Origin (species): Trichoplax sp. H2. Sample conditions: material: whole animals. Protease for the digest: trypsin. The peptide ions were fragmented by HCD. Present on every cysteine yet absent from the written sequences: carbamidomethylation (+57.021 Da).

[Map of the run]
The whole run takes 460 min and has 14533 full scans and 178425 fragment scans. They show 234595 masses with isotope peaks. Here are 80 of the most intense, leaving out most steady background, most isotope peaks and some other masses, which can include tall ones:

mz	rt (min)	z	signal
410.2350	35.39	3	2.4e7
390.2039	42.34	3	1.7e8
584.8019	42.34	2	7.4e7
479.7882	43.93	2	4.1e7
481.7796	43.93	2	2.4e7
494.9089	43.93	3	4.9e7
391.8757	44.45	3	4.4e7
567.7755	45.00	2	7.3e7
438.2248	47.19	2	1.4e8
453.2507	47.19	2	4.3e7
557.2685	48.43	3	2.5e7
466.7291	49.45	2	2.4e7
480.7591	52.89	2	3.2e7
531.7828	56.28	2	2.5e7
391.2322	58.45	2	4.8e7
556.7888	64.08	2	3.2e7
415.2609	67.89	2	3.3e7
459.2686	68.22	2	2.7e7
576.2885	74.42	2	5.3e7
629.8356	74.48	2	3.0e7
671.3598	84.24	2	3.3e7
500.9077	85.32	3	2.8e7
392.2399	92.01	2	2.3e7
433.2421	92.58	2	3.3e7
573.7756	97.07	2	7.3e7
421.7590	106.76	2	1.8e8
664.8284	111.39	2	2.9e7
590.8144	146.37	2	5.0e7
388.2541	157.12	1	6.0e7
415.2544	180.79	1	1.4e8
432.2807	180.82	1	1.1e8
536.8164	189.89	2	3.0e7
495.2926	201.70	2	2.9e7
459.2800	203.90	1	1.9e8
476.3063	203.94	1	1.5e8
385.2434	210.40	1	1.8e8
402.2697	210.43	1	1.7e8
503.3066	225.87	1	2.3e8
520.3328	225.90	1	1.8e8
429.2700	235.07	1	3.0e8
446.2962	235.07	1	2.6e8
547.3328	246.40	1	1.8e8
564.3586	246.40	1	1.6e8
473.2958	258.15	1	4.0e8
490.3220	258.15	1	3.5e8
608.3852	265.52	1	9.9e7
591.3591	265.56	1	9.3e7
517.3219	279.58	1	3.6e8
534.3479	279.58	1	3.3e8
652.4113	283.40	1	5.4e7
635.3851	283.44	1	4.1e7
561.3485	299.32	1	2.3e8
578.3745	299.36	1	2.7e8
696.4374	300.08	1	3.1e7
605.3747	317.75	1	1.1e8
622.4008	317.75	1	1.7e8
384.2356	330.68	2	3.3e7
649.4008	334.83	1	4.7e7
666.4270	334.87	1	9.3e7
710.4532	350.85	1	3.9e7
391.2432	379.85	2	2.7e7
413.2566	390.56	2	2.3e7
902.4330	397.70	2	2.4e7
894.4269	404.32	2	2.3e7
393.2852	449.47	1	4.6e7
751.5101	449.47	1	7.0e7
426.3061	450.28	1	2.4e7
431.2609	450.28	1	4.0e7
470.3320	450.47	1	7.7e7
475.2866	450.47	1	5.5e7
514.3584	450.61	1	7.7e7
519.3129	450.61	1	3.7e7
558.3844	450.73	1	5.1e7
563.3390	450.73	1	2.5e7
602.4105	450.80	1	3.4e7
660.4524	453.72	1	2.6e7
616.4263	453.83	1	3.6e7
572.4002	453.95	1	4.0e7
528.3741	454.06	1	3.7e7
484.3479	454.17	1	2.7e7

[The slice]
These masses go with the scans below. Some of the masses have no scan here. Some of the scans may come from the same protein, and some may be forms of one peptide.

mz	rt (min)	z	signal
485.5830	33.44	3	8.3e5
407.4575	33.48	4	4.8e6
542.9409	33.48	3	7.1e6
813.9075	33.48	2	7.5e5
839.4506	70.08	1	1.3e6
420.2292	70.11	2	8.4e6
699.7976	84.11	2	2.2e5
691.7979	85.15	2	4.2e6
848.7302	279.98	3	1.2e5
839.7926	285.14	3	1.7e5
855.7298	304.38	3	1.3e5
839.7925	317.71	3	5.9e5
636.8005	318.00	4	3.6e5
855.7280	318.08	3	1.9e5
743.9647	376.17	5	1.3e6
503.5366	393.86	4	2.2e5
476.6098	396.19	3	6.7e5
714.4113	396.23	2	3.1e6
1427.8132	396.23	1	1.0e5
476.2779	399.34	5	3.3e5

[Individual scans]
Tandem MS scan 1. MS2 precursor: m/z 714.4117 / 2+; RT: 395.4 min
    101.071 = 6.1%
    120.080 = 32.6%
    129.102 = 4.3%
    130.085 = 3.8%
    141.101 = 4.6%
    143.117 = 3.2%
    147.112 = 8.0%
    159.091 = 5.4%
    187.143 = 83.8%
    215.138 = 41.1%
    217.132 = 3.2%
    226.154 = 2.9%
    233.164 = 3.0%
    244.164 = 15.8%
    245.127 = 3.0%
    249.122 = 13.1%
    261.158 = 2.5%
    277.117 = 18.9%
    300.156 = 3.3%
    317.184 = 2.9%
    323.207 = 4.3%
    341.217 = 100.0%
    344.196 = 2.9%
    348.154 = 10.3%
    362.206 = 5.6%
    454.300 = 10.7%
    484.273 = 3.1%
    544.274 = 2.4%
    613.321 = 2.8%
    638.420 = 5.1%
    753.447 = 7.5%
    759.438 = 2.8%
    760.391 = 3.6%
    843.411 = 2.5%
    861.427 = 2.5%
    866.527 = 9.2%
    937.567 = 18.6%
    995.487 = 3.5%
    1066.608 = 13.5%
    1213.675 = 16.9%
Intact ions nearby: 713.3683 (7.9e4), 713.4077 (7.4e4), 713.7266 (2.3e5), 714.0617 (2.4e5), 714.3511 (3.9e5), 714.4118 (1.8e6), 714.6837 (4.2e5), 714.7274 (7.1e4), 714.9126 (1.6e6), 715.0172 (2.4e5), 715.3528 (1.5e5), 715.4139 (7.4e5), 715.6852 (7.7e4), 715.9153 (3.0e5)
Assigned peaks: 147.11 y1, 244.16 y2, 341.22 y3, 454.30 y4, 638.42 y6, 753.45 y7, 866.53 y8, 937.57 y9, 1066.61 y10, 1213.68 y11, 215.14 b2, 362.21 b3, 861.43 b8, 129.10 y1-H2O, 130.09 y1-NH3, 226.15 y2-H2O, 323.21 y3-H2O, 344.20 b3-H2O, 544.27 b5-H2O, 187.14 a2, 233.16 internal LF-CO, 249.12 internal FE-CO, 261.16 internal LF, 277.12 internal FE, 300.16 internal ALD, 348.15 internal FEA, 120.08 imm(F)
Call: TLFEALDAILPPK
Conf.: secure

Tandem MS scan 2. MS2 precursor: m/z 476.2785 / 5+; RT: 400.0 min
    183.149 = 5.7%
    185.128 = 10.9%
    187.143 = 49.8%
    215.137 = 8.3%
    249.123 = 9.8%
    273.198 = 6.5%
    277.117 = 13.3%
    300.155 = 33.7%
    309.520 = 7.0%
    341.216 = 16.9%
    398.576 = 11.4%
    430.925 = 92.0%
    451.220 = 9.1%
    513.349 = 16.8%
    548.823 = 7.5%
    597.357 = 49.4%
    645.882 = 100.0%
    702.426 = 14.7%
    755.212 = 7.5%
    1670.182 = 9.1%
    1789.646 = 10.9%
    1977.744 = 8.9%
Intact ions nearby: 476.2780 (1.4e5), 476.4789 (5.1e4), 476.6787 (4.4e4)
Assigned peaks: 513.35 y4, 597.36 y10²⁺, 398.58 y10³⁺, 645.88 y11²⁺, 430.93 y11³⁺, 702.43 y12²⁺, 215.14 b2, 187.14 a2, 185.13 internal AL, 249.12 internal FE-CO, 277.12 internal FE, 300.16 internal ALD
Call: TLFEALDAILPPKRPSDKPLR
Conf.: probable

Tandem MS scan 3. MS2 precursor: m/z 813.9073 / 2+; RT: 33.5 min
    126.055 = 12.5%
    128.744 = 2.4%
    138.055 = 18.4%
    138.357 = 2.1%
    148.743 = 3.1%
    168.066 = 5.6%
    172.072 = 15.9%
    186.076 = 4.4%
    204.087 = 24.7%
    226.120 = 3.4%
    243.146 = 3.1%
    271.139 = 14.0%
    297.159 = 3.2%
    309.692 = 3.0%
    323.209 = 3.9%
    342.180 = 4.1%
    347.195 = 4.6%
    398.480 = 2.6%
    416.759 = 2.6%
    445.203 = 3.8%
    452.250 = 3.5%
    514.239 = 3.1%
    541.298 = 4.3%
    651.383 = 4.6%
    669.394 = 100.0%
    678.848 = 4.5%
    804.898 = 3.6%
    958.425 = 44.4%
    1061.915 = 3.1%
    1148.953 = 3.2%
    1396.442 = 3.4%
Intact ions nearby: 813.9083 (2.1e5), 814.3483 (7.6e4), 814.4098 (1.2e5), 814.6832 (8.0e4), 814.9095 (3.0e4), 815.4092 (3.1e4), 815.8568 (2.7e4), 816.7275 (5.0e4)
Assigned peaks: 347.20 y3, 669.39 y6, 678.85 y13²⁺, 172.07 b2, 271.14 b3, 342.18 b4, 958.43 b10, 651.38 y6-H2O, 243.15 a3, 804.90 precursor-H2O²⁺, 323.21 internal PPK, 445.20 internal DSKN, 452.25 internal PPKE
Call: GNVAGDSKNDPPKEAK
Conf.: probable

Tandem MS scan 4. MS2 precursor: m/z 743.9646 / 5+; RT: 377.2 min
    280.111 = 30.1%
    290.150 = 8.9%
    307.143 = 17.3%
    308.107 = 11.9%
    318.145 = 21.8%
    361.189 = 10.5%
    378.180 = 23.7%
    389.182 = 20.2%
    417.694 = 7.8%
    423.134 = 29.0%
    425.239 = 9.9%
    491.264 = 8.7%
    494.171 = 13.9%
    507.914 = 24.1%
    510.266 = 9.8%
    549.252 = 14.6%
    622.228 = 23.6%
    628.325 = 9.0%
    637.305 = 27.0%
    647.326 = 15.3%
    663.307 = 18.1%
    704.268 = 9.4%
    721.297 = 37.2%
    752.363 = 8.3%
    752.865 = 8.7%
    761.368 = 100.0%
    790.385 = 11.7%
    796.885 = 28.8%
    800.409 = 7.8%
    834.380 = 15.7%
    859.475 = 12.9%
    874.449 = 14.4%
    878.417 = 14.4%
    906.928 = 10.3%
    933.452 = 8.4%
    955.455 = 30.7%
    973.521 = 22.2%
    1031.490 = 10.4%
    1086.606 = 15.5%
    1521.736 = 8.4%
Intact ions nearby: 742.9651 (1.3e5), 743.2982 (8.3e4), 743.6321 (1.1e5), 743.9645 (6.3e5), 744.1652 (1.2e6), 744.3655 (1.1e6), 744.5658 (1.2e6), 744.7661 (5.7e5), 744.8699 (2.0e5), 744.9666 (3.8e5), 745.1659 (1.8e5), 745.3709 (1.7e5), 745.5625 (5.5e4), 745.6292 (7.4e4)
Assigned peaks: 307.14 y2, 378.18 y3, 491.26 y4, 628.33 y5, 800.41 y7, 549.25 y9²⁺, 663.31 y11²⁺, 1521.74 y13, 761.37 y13²⁺, 507.91 y13³⁺, 796.89 y14²⁺, 878.42 y15²⁺, 906.93 y16²⁺, 955.46 y17²⁺, 637.31 y17³⁺, 308.11 b2, 423.13 b3, 494.17 b4, 622.23 b5, 721.30 b6, 834.38 b7, 933.45 b8, 790.39 b14²⁺, 752.36 y13-H2O²⁺, 704.27 b6-NH3, 280.11 a2, 318.15 internal PGY, 389.18 internal PGYA, 425.24 internal PVLD, 510.27 internal PGQIN, 752.87 y13-H2O²⁺+i
Call: CFDAQVIVLNHPGQINPGYAPVLDCHTAHIACK
Conf.: secure

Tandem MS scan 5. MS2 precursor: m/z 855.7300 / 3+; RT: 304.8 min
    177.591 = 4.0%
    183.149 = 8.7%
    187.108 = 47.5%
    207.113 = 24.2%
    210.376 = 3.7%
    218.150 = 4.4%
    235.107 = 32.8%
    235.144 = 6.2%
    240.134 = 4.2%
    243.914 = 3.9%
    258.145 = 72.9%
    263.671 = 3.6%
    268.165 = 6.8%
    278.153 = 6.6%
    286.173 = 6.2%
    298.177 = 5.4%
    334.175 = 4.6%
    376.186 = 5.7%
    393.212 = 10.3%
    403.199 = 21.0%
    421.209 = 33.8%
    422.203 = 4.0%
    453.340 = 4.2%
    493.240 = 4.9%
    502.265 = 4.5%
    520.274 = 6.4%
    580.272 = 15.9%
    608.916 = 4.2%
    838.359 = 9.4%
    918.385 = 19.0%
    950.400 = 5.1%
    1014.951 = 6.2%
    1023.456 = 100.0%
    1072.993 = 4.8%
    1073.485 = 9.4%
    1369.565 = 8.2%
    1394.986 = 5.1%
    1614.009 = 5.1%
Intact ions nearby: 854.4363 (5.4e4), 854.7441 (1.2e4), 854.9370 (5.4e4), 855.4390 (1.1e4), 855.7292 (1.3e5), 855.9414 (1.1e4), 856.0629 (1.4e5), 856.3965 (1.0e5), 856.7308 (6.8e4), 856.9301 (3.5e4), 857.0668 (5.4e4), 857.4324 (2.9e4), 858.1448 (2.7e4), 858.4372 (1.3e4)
Assigned peaks: 278.15 y2, 493.24 y4, 580.27 y5, 838.36 y7, 918.39 y16²⁺, 1023.46 y18²⁺, 1072.99 y19²⁺, 187.11 b2, 258.15 b3, 421.21 b4, 520.27 b5, 1014.95 y18-NH3²⁺, 240.13 b3-H2O, 403.20 b4-H2O, 502.27 b5-H2O, 393.21 a4, 207.11 internal AY-CO, 235.11 internal AY, 298.18 internal PIS, 334.18 internal VAY
Call: SVAYVPISGWHGDNMIEESTNMK
Conf.: probable

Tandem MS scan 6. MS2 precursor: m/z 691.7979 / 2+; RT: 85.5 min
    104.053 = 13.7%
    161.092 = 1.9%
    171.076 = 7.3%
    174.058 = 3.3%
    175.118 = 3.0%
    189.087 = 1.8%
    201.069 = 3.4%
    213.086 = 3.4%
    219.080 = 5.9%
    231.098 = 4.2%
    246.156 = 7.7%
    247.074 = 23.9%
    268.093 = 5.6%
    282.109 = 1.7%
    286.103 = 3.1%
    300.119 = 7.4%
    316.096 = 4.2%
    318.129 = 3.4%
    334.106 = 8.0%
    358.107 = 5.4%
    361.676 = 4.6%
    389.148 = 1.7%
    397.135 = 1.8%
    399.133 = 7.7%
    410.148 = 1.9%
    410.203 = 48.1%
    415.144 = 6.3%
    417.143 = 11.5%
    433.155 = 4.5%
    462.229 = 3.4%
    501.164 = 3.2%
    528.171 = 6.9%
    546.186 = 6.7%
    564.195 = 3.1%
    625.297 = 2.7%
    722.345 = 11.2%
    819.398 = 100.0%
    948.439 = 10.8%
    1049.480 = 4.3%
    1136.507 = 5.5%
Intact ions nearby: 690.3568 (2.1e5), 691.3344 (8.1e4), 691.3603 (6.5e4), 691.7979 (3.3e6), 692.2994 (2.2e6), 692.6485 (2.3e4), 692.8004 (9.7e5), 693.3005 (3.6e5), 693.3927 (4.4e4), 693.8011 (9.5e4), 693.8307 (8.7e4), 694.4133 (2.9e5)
Assigned peaks: 175.12 y1, 246.16 y2, 462.23 y4, 625.30 y5, 722.35 y6, 361.68 y6²⁺, 819.40 y7, 410.20 y7²⁺, 948.44 y8, 1049.48 y9, 247.07 b2, 334.11 b3, 564.20 b5, 316.10 b3-H2O, 417.14 b4-H2O, 546.19 b5-H2O, 219.08 a2, 161.09 internal ST-CO, 171.08 internal ST-H2O, 189.09 internal ST, 213.09 internal TE-H2O, 231.10 internal TE, 300.12 internal STE-H2O, 318.13 internal STE, 433.16 internal DSTE, 104.05 imm(M)
Call: MDSTEPPYSEAR
Conf.: secure

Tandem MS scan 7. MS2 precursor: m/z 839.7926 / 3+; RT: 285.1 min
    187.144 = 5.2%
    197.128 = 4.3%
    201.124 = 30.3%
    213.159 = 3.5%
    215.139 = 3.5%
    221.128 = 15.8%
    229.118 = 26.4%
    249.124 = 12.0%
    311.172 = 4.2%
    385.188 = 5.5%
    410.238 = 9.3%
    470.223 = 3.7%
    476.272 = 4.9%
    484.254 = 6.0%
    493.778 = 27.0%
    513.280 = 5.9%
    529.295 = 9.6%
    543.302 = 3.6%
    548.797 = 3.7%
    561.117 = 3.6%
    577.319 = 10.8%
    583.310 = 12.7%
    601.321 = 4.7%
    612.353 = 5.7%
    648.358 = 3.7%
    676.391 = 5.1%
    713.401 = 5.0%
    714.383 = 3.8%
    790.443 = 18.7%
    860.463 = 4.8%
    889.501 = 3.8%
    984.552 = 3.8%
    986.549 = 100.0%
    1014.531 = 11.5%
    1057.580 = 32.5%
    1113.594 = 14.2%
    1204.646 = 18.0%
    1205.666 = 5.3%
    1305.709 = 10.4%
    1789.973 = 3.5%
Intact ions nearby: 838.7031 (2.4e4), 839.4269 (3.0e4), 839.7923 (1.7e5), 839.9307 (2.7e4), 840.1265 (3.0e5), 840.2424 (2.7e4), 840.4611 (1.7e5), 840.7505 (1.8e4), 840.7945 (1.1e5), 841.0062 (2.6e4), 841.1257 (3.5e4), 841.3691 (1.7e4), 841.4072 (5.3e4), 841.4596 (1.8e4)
Assigned peaks: 476.27 y4, 577.32 y5, 676.39 y6, 790.44 y7, 889.50 y8, 986.55 y9, 493.78 y9²⁺, 1057.58 y10, 529.30 y10²⁺, 1204.65 y11, 1305.71 y12, 229.12 b2, 601.32 b6, 1014.53 b10, 1113.59 b11, 470.22 b5-H2O, 583.31 b6-H2O, 548.80 b11-NH3²⁺, 648.36 b13-H2O²⁺, 201.12 a2, 187.14 internal TI-CO, 197.13 internal PV, 215.14 internal TI, 221.13 internal TF-CO, 249.12 internal TF, 311.17 internal PVN, 385.19 internal PGMV, 410.24 internal PVNV
Call: VETGTIKPGMVVTFAPVNVTTEVK
Conf.: secure

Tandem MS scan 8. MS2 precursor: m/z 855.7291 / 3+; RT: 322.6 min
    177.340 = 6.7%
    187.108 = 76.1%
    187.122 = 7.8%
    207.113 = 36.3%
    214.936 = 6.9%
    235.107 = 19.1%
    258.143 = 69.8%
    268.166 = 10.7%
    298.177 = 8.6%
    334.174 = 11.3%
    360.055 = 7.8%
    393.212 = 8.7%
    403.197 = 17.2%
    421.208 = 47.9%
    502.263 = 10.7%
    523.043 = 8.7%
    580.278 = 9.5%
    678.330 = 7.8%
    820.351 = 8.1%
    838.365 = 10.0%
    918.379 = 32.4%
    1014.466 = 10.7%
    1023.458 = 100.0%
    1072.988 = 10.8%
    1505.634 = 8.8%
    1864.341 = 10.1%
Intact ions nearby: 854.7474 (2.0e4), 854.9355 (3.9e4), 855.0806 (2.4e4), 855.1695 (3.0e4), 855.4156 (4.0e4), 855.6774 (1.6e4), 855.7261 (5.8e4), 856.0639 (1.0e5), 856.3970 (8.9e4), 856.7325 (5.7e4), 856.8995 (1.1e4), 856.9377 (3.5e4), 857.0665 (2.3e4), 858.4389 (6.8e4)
Same precursor as scan 5, but 18 min later. Recurring here: scan 5's b2, b3, b4, y5, y7, y16²⁺, y18²⁺ and y19²⁺.
Assigned peaks: 580.28 y5, 838.37 y7, 1505.63 y13, 918.38 y16²⁺, 1023.46 y18²⁺, 1072.99 y19²⁺, 187.11 b2, 258.14 b3, 421.21 b4, 820.35 y7-H2O, 403.20 b4-H2O, 502.26 b5-H2O, 393.21 a4, 207.11 internal AY-CO, 235.11 internal AY, 298.18 internal PIS, 334.17 internal VAY
Call: SVAYVPISGWHGDNMIEESTNMK
Conf.: probable

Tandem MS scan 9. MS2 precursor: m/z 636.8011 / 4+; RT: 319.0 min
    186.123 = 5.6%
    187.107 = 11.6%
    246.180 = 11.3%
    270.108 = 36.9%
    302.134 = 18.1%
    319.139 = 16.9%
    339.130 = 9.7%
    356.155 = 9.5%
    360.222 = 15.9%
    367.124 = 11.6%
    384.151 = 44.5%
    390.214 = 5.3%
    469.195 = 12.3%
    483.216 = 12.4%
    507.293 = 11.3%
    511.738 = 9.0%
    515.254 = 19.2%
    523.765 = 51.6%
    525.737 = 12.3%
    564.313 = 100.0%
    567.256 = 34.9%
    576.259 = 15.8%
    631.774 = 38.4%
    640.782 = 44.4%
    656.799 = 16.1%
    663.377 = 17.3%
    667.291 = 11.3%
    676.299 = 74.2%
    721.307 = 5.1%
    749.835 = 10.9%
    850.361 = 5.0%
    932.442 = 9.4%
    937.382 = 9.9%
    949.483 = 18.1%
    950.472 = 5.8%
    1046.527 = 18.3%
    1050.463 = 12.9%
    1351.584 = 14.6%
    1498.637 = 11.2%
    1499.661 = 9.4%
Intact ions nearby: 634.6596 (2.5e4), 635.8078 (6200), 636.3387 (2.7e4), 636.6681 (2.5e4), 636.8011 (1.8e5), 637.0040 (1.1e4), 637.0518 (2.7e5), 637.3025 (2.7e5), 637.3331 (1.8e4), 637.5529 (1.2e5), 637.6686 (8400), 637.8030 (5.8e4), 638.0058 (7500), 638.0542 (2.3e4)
Assigned peaks: 246.18 y2, 360.22 y3, 507.29 y4, 564.31 y5, 663.38 y6, 949.48 y9, 1046.53 y10, 523.77 y10²⁺, 187.11 b2, 721.31 b6, 850.36 b7, 937.38 b8, 469.20 b8²⁺, 1050.46 b9, 525.74 b9²⁺, 576.26 b10²⁺, 640.78 b11²⁺, 1351.58 b12, 676.30 b12²⁺, 1498.64 b13, 749.84 b13²⁺, 932.44 y9-NH3, 515.25 y10-NH3²⁺, 567.26 b10-H2O²⁺, 631.77 b11-H2O²⁺, 667.29 b12-H2O²⁺, 270.11 internal PGD, 302.13 internal TEA, 319.14 internal GFN, 384.15 internal PGDN, 483.22 internal PGDNV
Call: SVEMHHESLTEAFPGDNVGFNVK
Conf.: secure

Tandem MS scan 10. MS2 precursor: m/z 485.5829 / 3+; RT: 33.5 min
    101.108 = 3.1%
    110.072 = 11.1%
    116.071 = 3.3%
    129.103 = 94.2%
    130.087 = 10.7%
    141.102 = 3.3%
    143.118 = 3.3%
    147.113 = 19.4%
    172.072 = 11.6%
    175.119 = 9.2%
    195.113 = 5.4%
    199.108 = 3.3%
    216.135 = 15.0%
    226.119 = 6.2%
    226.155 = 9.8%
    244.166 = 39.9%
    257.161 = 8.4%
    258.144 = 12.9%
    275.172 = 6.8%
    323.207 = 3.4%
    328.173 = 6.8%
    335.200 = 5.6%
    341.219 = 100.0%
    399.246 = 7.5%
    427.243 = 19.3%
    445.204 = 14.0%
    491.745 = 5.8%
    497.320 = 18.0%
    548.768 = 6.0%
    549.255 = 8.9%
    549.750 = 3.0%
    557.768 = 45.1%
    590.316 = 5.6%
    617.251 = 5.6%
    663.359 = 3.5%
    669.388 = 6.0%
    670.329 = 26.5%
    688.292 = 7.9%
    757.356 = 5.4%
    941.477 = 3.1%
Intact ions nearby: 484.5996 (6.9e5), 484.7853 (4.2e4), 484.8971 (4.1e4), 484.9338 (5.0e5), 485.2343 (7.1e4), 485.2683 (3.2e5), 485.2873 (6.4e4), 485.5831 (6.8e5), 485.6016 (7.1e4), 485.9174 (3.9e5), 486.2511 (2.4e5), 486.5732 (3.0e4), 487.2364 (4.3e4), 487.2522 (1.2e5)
Assigned peaks: 147.11 y1, 244.17 y2, 341.22 y3, 328.17 b3, 427.24 b4, 670.33 b7, 757.36 b8, 557.77 b11²⁺, 129.10 y1-H2O, 130.09 y1-NH3, 226.16 y2-H2O, 323.21 y3-H2O, 491.75 b10-NH3²⁺, 549.26 b11-NH3²⁺, 399.25 a4, 172.07 internal GN, 195.11 internal PP, 216.14 internal SK, 445.20 internal DSKN, 101.11 imm(K)
Call: RGNVAGDSKNDPPK
Conf.: secure

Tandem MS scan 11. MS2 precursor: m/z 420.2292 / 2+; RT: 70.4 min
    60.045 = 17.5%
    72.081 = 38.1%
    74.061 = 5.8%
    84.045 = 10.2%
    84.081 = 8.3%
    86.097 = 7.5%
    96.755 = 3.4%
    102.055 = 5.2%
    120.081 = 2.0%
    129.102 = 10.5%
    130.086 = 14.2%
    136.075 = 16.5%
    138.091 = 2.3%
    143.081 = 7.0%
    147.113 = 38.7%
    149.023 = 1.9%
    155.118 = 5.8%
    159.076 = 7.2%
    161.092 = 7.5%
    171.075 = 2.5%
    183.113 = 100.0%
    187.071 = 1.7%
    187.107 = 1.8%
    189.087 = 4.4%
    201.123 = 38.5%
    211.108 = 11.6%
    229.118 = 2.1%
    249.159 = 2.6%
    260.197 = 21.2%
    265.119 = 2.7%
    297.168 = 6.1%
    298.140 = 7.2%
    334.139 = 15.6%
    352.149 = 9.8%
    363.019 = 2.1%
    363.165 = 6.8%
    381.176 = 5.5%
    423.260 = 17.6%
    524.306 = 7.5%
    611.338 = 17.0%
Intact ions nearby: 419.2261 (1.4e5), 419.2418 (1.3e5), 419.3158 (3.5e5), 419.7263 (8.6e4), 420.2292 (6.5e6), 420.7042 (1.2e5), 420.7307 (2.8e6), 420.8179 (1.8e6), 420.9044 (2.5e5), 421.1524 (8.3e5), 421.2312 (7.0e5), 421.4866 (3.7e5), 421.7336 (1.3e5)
Assigned peaks: 147.11 y1, 260.20 y2, 423.26 y3, 524.31 y4, 611.34 y5, 229.12 b2, 129.10 y1-H2O, 130.09 y1-NH3, 297.17 y5-H2O²⁺, 211.11 b2-H2O, 298.14 b3-H2O, 102.06 a1, 201.12 a2, 161.09 internal ST-CO, 171.08 internal ST-H2O, 187.11 internal VS, 189.09 internal ST, 265.12 internal TY, 334.14 internal STY-H2O, 352.15 internal STY, 60.05 imm(S), 72.08 imm(V), 74.06 imm(T), 84.05 imm(E-H2O), 84.08 imm(K-NH3), 86.10 imm(L/I), 136.08 imm(Y)
Call: EVSTYIK
Conf.: probable

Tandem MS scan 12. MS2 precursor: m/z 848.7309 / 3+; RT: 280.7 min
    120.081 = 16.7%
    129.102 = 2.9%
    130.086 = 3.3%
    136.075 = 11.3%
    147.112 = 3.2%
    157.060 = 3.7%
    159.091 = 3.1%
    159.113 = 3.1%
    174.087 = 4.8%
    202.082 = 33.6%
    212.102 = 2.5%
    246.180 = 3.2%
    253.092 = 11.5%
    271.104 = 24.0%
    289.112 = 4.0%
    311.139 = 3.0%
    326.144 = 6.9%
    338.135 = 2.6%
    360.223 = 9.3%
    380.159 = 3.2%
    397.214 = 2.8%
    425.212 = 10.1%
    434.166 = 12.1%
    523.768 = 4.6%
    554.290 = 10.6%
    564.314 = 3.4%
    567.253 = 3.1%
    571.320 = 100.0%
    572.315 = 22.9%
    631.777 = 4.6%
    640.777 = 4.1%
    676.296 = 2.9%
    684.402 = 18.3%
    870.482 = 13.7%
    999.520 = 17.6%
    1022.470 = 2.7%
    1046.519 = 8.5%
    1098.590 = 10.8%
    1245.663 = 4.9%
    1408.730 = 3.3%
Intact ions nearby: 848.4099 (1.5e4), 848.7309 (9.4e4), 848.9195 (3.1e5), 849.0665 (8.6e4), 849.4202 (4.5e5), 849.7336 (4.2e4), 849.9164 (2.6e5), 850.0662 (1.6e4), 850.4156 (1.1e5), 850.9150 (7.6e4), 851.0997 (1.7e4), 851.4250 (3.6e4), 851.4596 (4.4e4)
The same neutral mass as scan 9, in a different charge state, but 38 min earlier. Recurring here: that scan's b11²⁺, b12²⁺, y2, y3, y5, y10 and y10²⁺.
Assigned peaks: 147.11 y1, 246.18 y2, 360.22 y3, 564.31 y5, 1046.52 y10, 523.77 y10²⁺, 640.78 b11²⁺, 676.30 b12²⁺, 129.10 y1-H2O, 130.09 y1-NH3, 567.25 b10-H2O²⁺, 631.78 b11-H2O²⁺, 159.11 a2, 120.08 imm(F)
Call: SVEMHHESLTEAFPGDNVGFNVK
Conf.: probable
Probable second peptide in the scan: NSSYFVEWIPNNVK [z=2] - 202.08 b2, 289.11 b3, 571.32 y5, 684.40 y6, 870.48 y7, 999.52 y8, 1098.59 y9, 1245.66 y10

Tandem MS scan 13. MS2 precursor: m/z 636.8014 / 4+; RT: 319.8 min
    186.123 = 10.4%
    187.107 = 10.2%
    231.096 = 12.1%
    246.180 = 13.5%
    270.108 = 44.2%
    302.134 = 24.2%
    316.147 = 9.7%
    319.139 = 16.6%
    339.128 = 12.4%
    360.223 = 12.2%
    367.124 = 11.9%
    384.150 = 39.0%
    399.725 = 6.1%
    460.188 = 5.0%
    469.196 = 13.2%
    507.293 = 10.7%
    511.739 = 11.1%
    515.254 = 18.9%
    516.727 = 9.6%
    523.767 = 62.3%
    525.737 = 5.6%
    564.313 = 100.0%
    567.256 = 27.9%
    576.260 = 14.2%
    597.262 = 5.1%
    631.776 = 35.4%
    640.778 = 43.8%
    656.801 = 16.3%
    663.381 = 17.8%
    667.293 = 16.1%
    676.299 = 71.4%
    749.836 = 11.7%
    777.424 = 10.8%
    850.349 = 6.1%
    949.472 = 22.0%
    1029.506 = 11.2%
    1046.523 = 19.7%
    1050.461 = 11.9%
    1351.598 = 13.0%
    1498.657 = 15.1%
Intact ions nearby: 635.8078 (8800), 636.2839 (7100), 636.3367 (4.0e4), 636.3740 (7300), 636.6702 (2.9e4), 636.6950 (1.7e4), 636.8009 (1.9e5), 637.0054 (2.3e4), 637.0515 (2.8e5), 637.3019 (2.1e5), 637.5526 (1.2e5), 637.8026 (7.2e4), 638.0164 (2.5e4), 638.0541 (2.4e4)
The same precursor as scan 9. Shared peaks include that scan's y2, y3, y4, y5, y6, y9, y10 and y10²⁺.
Assigned peaks: 246.18 y2, 360.22 y3, 507.29 y4, 564.31 y5, 663.38 y6, 777.42 y7, 949.47 y9, 1046.52 y10, 523.77 y10²⁺, 187.11 b2, 316.15 b3, 850.35 b7, 469.20 b8²⁺, 1050.46 b9, 525.74 b9²⁺, 576.26 b10²⁺, 640.78 b11²⁺, 1351.60 b12, 676.30 b12²⁺, 1498.66 b13, 749.84 b13²⁺, 1029.51 y10-NH3, 515.25 y10-NH3²⁺, 460.19 b8-H2O²⁺, 516.73 b9-H2O²⁺, 567.26 b10-H2O²⁺, 631.78 b11-H2O²⁺, 667.29 b12-H2O²⁺, 231.10 internal TE, 270.11 internal PGD, 302.13 internal TEA, 319.14 internal GFN, 384.15 internal PGDN
Call: SVEMHHESLTEAFPGDNVGFNVK
Conf.: secure

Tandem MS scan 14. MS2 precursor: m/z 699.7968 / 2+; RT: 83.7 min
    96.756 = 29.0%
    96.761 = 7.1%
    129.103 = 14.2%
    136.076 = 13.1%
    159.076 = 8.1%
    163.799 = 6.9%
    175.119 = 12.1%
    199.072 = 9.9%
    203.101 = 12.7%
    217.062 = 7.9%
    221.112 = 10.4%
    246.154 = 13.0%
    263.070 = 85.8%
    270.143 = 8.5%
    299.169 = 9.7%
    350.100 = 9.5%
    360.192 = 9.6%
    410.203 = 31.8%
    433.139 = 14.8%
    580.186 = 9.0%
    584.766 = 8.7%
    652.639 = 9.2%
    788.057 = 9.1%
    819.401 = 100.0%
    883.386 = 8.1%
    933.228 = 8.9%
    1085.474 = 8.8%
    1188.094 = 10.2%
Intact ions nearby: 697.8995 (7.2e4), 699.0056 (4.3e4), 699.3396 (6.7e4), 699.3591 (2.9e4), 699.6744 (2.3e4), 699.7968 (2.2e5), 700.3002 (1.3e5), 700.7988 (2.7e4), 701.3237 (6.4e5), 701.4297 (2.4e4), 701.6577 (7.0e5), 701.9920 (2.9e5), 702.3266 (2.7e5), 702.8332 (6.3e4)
Against scan 6, this peptide measures about 16.00 Da heavier. Shared peaks include scan 6's y1, y2, y7 and y7²⁺. Shifted by that mass: that scan's b2 to 263.07, b3 to 350.10, b5 to 580.19.
Assigned peaks: 175.12 y1, 246.15 y2, 819.40 y7, 410.20 y7²⁺, 263.07 b2, 350.10 b3, 580.19 b5, 199.07 b2-CH4SO, 433.14 b4-H2O, 136.08 imm(Y)
Call: M[Oxidation]DSTEPPYSEAR
Conf.: probable

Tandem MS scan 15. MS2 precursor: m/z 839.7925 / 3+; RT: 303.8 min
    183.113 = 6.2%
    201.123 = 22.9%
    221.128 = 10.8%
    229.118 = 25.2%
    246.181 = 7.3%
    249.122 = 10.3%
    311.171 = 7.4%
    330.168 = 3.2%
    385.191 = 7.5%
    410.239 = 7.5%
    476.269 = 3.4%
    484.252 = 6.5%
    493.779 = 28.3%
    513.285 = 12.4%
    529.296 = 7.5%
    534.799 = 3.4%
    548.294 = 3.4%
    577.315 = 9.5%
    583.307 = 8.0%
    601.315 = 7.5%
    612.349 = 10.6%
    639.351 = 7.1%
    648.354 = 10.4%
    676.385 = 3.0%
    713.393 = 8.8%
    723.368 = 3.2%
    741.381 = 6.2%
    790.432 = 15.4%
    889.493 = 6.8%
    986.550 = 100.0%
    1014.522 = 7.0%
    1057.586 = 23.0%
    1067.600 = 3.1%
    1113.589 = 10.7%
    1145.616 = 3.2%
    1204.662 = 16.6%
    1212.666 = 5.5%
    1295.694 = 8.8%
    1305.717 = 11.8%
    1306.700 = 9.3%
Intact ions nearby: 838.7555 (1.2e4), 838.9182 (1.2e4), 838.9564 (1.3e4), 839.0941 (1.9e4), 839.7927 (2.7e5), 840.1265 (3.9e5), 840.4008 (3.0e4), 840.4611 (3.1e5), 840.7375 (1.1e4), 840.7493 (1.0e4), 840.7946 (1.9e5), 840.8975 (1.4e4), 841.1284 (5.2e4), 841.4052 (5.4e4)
Same precursor as scan 7, but 19 min later. Shared peaks include that scan's y7, y8, y9, y9²⁺, y10, y10²⁺, y11 and y12.
Assigned peaks: 246.18 y2, 476.27 y4, 577.32 y5, 676.39 y6, 790.43 y7, 889.49 y8, 986.55 y9, 493.78 y9²⁺, 1057.59 y10, 529.30 y10²⁺, 1204.66 y11, 1305.72 y12, 229.12 b2, 330.17 b3, 601.32 b6, 1014.52 b10, 1113.59 b11, 1212.67 b12, 583.31 b6-H2O, 548.29 b11-H2O²⁺, 1295.69 b13-H2O, 648.35 b13-H2O²⁺, 201.12 a2, 221.13 internal TF-CO, 249.12 internal TF, 311.17 internal PVN, 385.19 internal PGMV, 410.24 internal PVNV
Call: VETGTIKPGMVVTFAPVNVTTEVK
Conf.: secure

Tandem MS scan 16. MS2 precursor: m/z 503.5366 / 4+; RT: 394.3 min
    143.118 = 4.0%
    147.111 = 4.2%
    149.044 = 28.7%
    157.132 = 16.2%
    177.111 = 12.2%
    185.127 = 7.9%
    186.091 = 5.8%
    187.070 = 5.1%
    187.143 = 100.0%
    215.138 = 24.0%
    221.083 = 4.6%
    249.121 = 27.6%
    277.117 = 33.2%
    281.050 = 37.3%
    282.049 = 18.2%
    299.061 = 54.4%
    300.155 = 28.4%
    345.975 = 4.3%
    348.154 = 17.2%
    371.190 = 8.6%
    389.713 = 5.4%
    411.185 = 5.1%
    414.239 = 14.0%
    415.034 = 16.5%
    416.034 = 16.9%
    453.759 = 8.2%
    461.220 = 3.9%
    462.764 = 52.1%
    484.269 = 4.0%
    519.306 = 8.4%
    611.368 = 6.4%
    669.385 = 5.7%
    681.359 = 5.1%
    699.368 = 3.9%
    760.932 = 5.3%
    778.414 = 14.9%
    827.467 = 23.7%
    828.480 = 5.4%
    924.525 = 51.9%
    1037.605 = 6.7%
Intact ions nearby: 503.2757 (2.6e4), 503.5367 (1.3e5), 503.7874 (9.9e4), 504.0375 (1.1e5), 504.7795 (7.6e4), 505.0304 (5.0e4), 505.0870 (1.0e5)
Against scan 2, the neutral mass is about 366.24 Da lighter. Recurring here: scan 2's b2. Moved by the same mass, divided by the ion's charge: scan 2's y4 to 147.11 (y1 here), y10²⁺ to 414.24 (y7²⁺ here), y11²⁺ to 462.76 (y8²⁺ here), y12²⁺ to 519.31 (y9²⁺ here).
Assigned peaks: 147.11 y1, 827.47 y7, 414.24 y7²⁺, 924.53 y8, 462.76 y8²⁺, 1037.61 y9, 519.31 y9²⁺, 611.37 y11²⁺, 760.93 y14²⁺, 215.14 b2, 453.76 y8-H2O²⁺, 187.14 a2, 157.13 internal AL-CO, 185.13 internal AL, 187.07 internal DA, 249.12 internal FE-CO, 277.12 internal FE, 300.16 internal ALD, 348.15 internal FEA, 371.19 internal ALDA
Call: TLFEALDAILPPKRPSDK
Conf.: probable

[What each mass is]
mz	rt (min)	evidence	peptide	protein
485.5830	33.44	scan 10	RGNVAGDSKNDPPK	Elongation factor 1-alpha (B3S9Z1)
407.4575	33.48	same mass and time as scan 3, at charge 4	GNVAGDSKNDPPKEAK	Elongation factor 1-alpha (B3S9Z1)
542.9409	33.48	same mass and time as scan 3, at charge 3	GNVAGDSKNDPPKEAK	Elongation factor 1-alpha (B3S9Z1)
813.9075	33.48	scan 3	GNVAGDSKNDPPKEAK	Elongation factor 1-alpha (B3S9Z1)
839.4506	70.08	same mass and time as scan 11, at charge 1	EVSTYIK	Elongation factor 1-alpha (B3S9Z1)
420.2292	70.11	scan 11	EVSTYIK	Elongation factor 1-alpha (B3S9Z1)
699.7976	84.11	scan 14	M[Oxidation]DSTEPPYSEAR	Elongation factor 1-alpha (B3S9Z1)
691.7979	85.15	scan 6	MDSTEPPYSEAR	Elongation factor 1-alpha (B3S9Z1)
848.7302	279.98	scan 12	SVEMHHESLTEAFPGDNVGFNVK	Elongation factor 1-alpha (B3S9Z1)
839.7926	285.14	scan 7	VETGTIKPGMVVTFAPVNVTTEVK	Elongation factor 1-alpha (B3S9Z1)
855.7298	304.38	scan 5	SVAYVPISGWHGDNMIEESTNMK	Elongation factor 1-alpha (B3S9Z1)
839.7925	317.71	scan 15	VETGTIKPGMVVTFAPVNVTTEVK	Elongation factor 1-alpha (B3S9Z1)
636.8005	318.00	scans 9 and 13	SVEMHHESLTEAFPGDNVGFNVK	Elongation factor 1-alpha (B3S9Z1)
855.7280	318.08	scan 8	SVAYVPISGWHGDNMIEESTNMK	Elongation factor 1-alpha (B3S9Z1)
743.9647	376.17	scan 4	CFDAQVIVLNHPGQINPGYAPVLDCHTAHIACK	Elongation factor 1-alpha (B3S9Z1)
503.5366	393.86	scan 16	TLFEALDAILPPKRPSDK	Elongation factor 1-alpha (B3S9Z1)
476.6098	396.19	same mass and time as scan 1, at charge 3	TLFEALDAILPPK	Elongation factor 1-alpha (B3S9Z1)
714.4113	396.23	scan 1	TLFEALDAILPPK	Elongation factor 1-alpha (B3S9Z1)
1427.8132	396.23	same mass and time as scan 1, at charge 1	TLFEALDAILPPK	Elongation factor 1-alpha (B3S9Z1)
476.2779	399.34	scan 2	TLFEALDAILPPKRPSDKPLR	Elongation factor 1-alpha (B3S9Z1)

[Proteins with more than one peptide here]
- Scans 1, 2, 3, 4, 5, 6, 7, 8, 9, 10, 11, 12, 13, 14, 15 and 16: 11 peptides of Elongation factor 1-alpha (TRIADDRAFT_36635, B3S9Z1, Trichoplax adhaerens). These scans cover residues 155-166, 173-179, 187-209, 227-247, 267-313 and 322-371 of its 462 residues.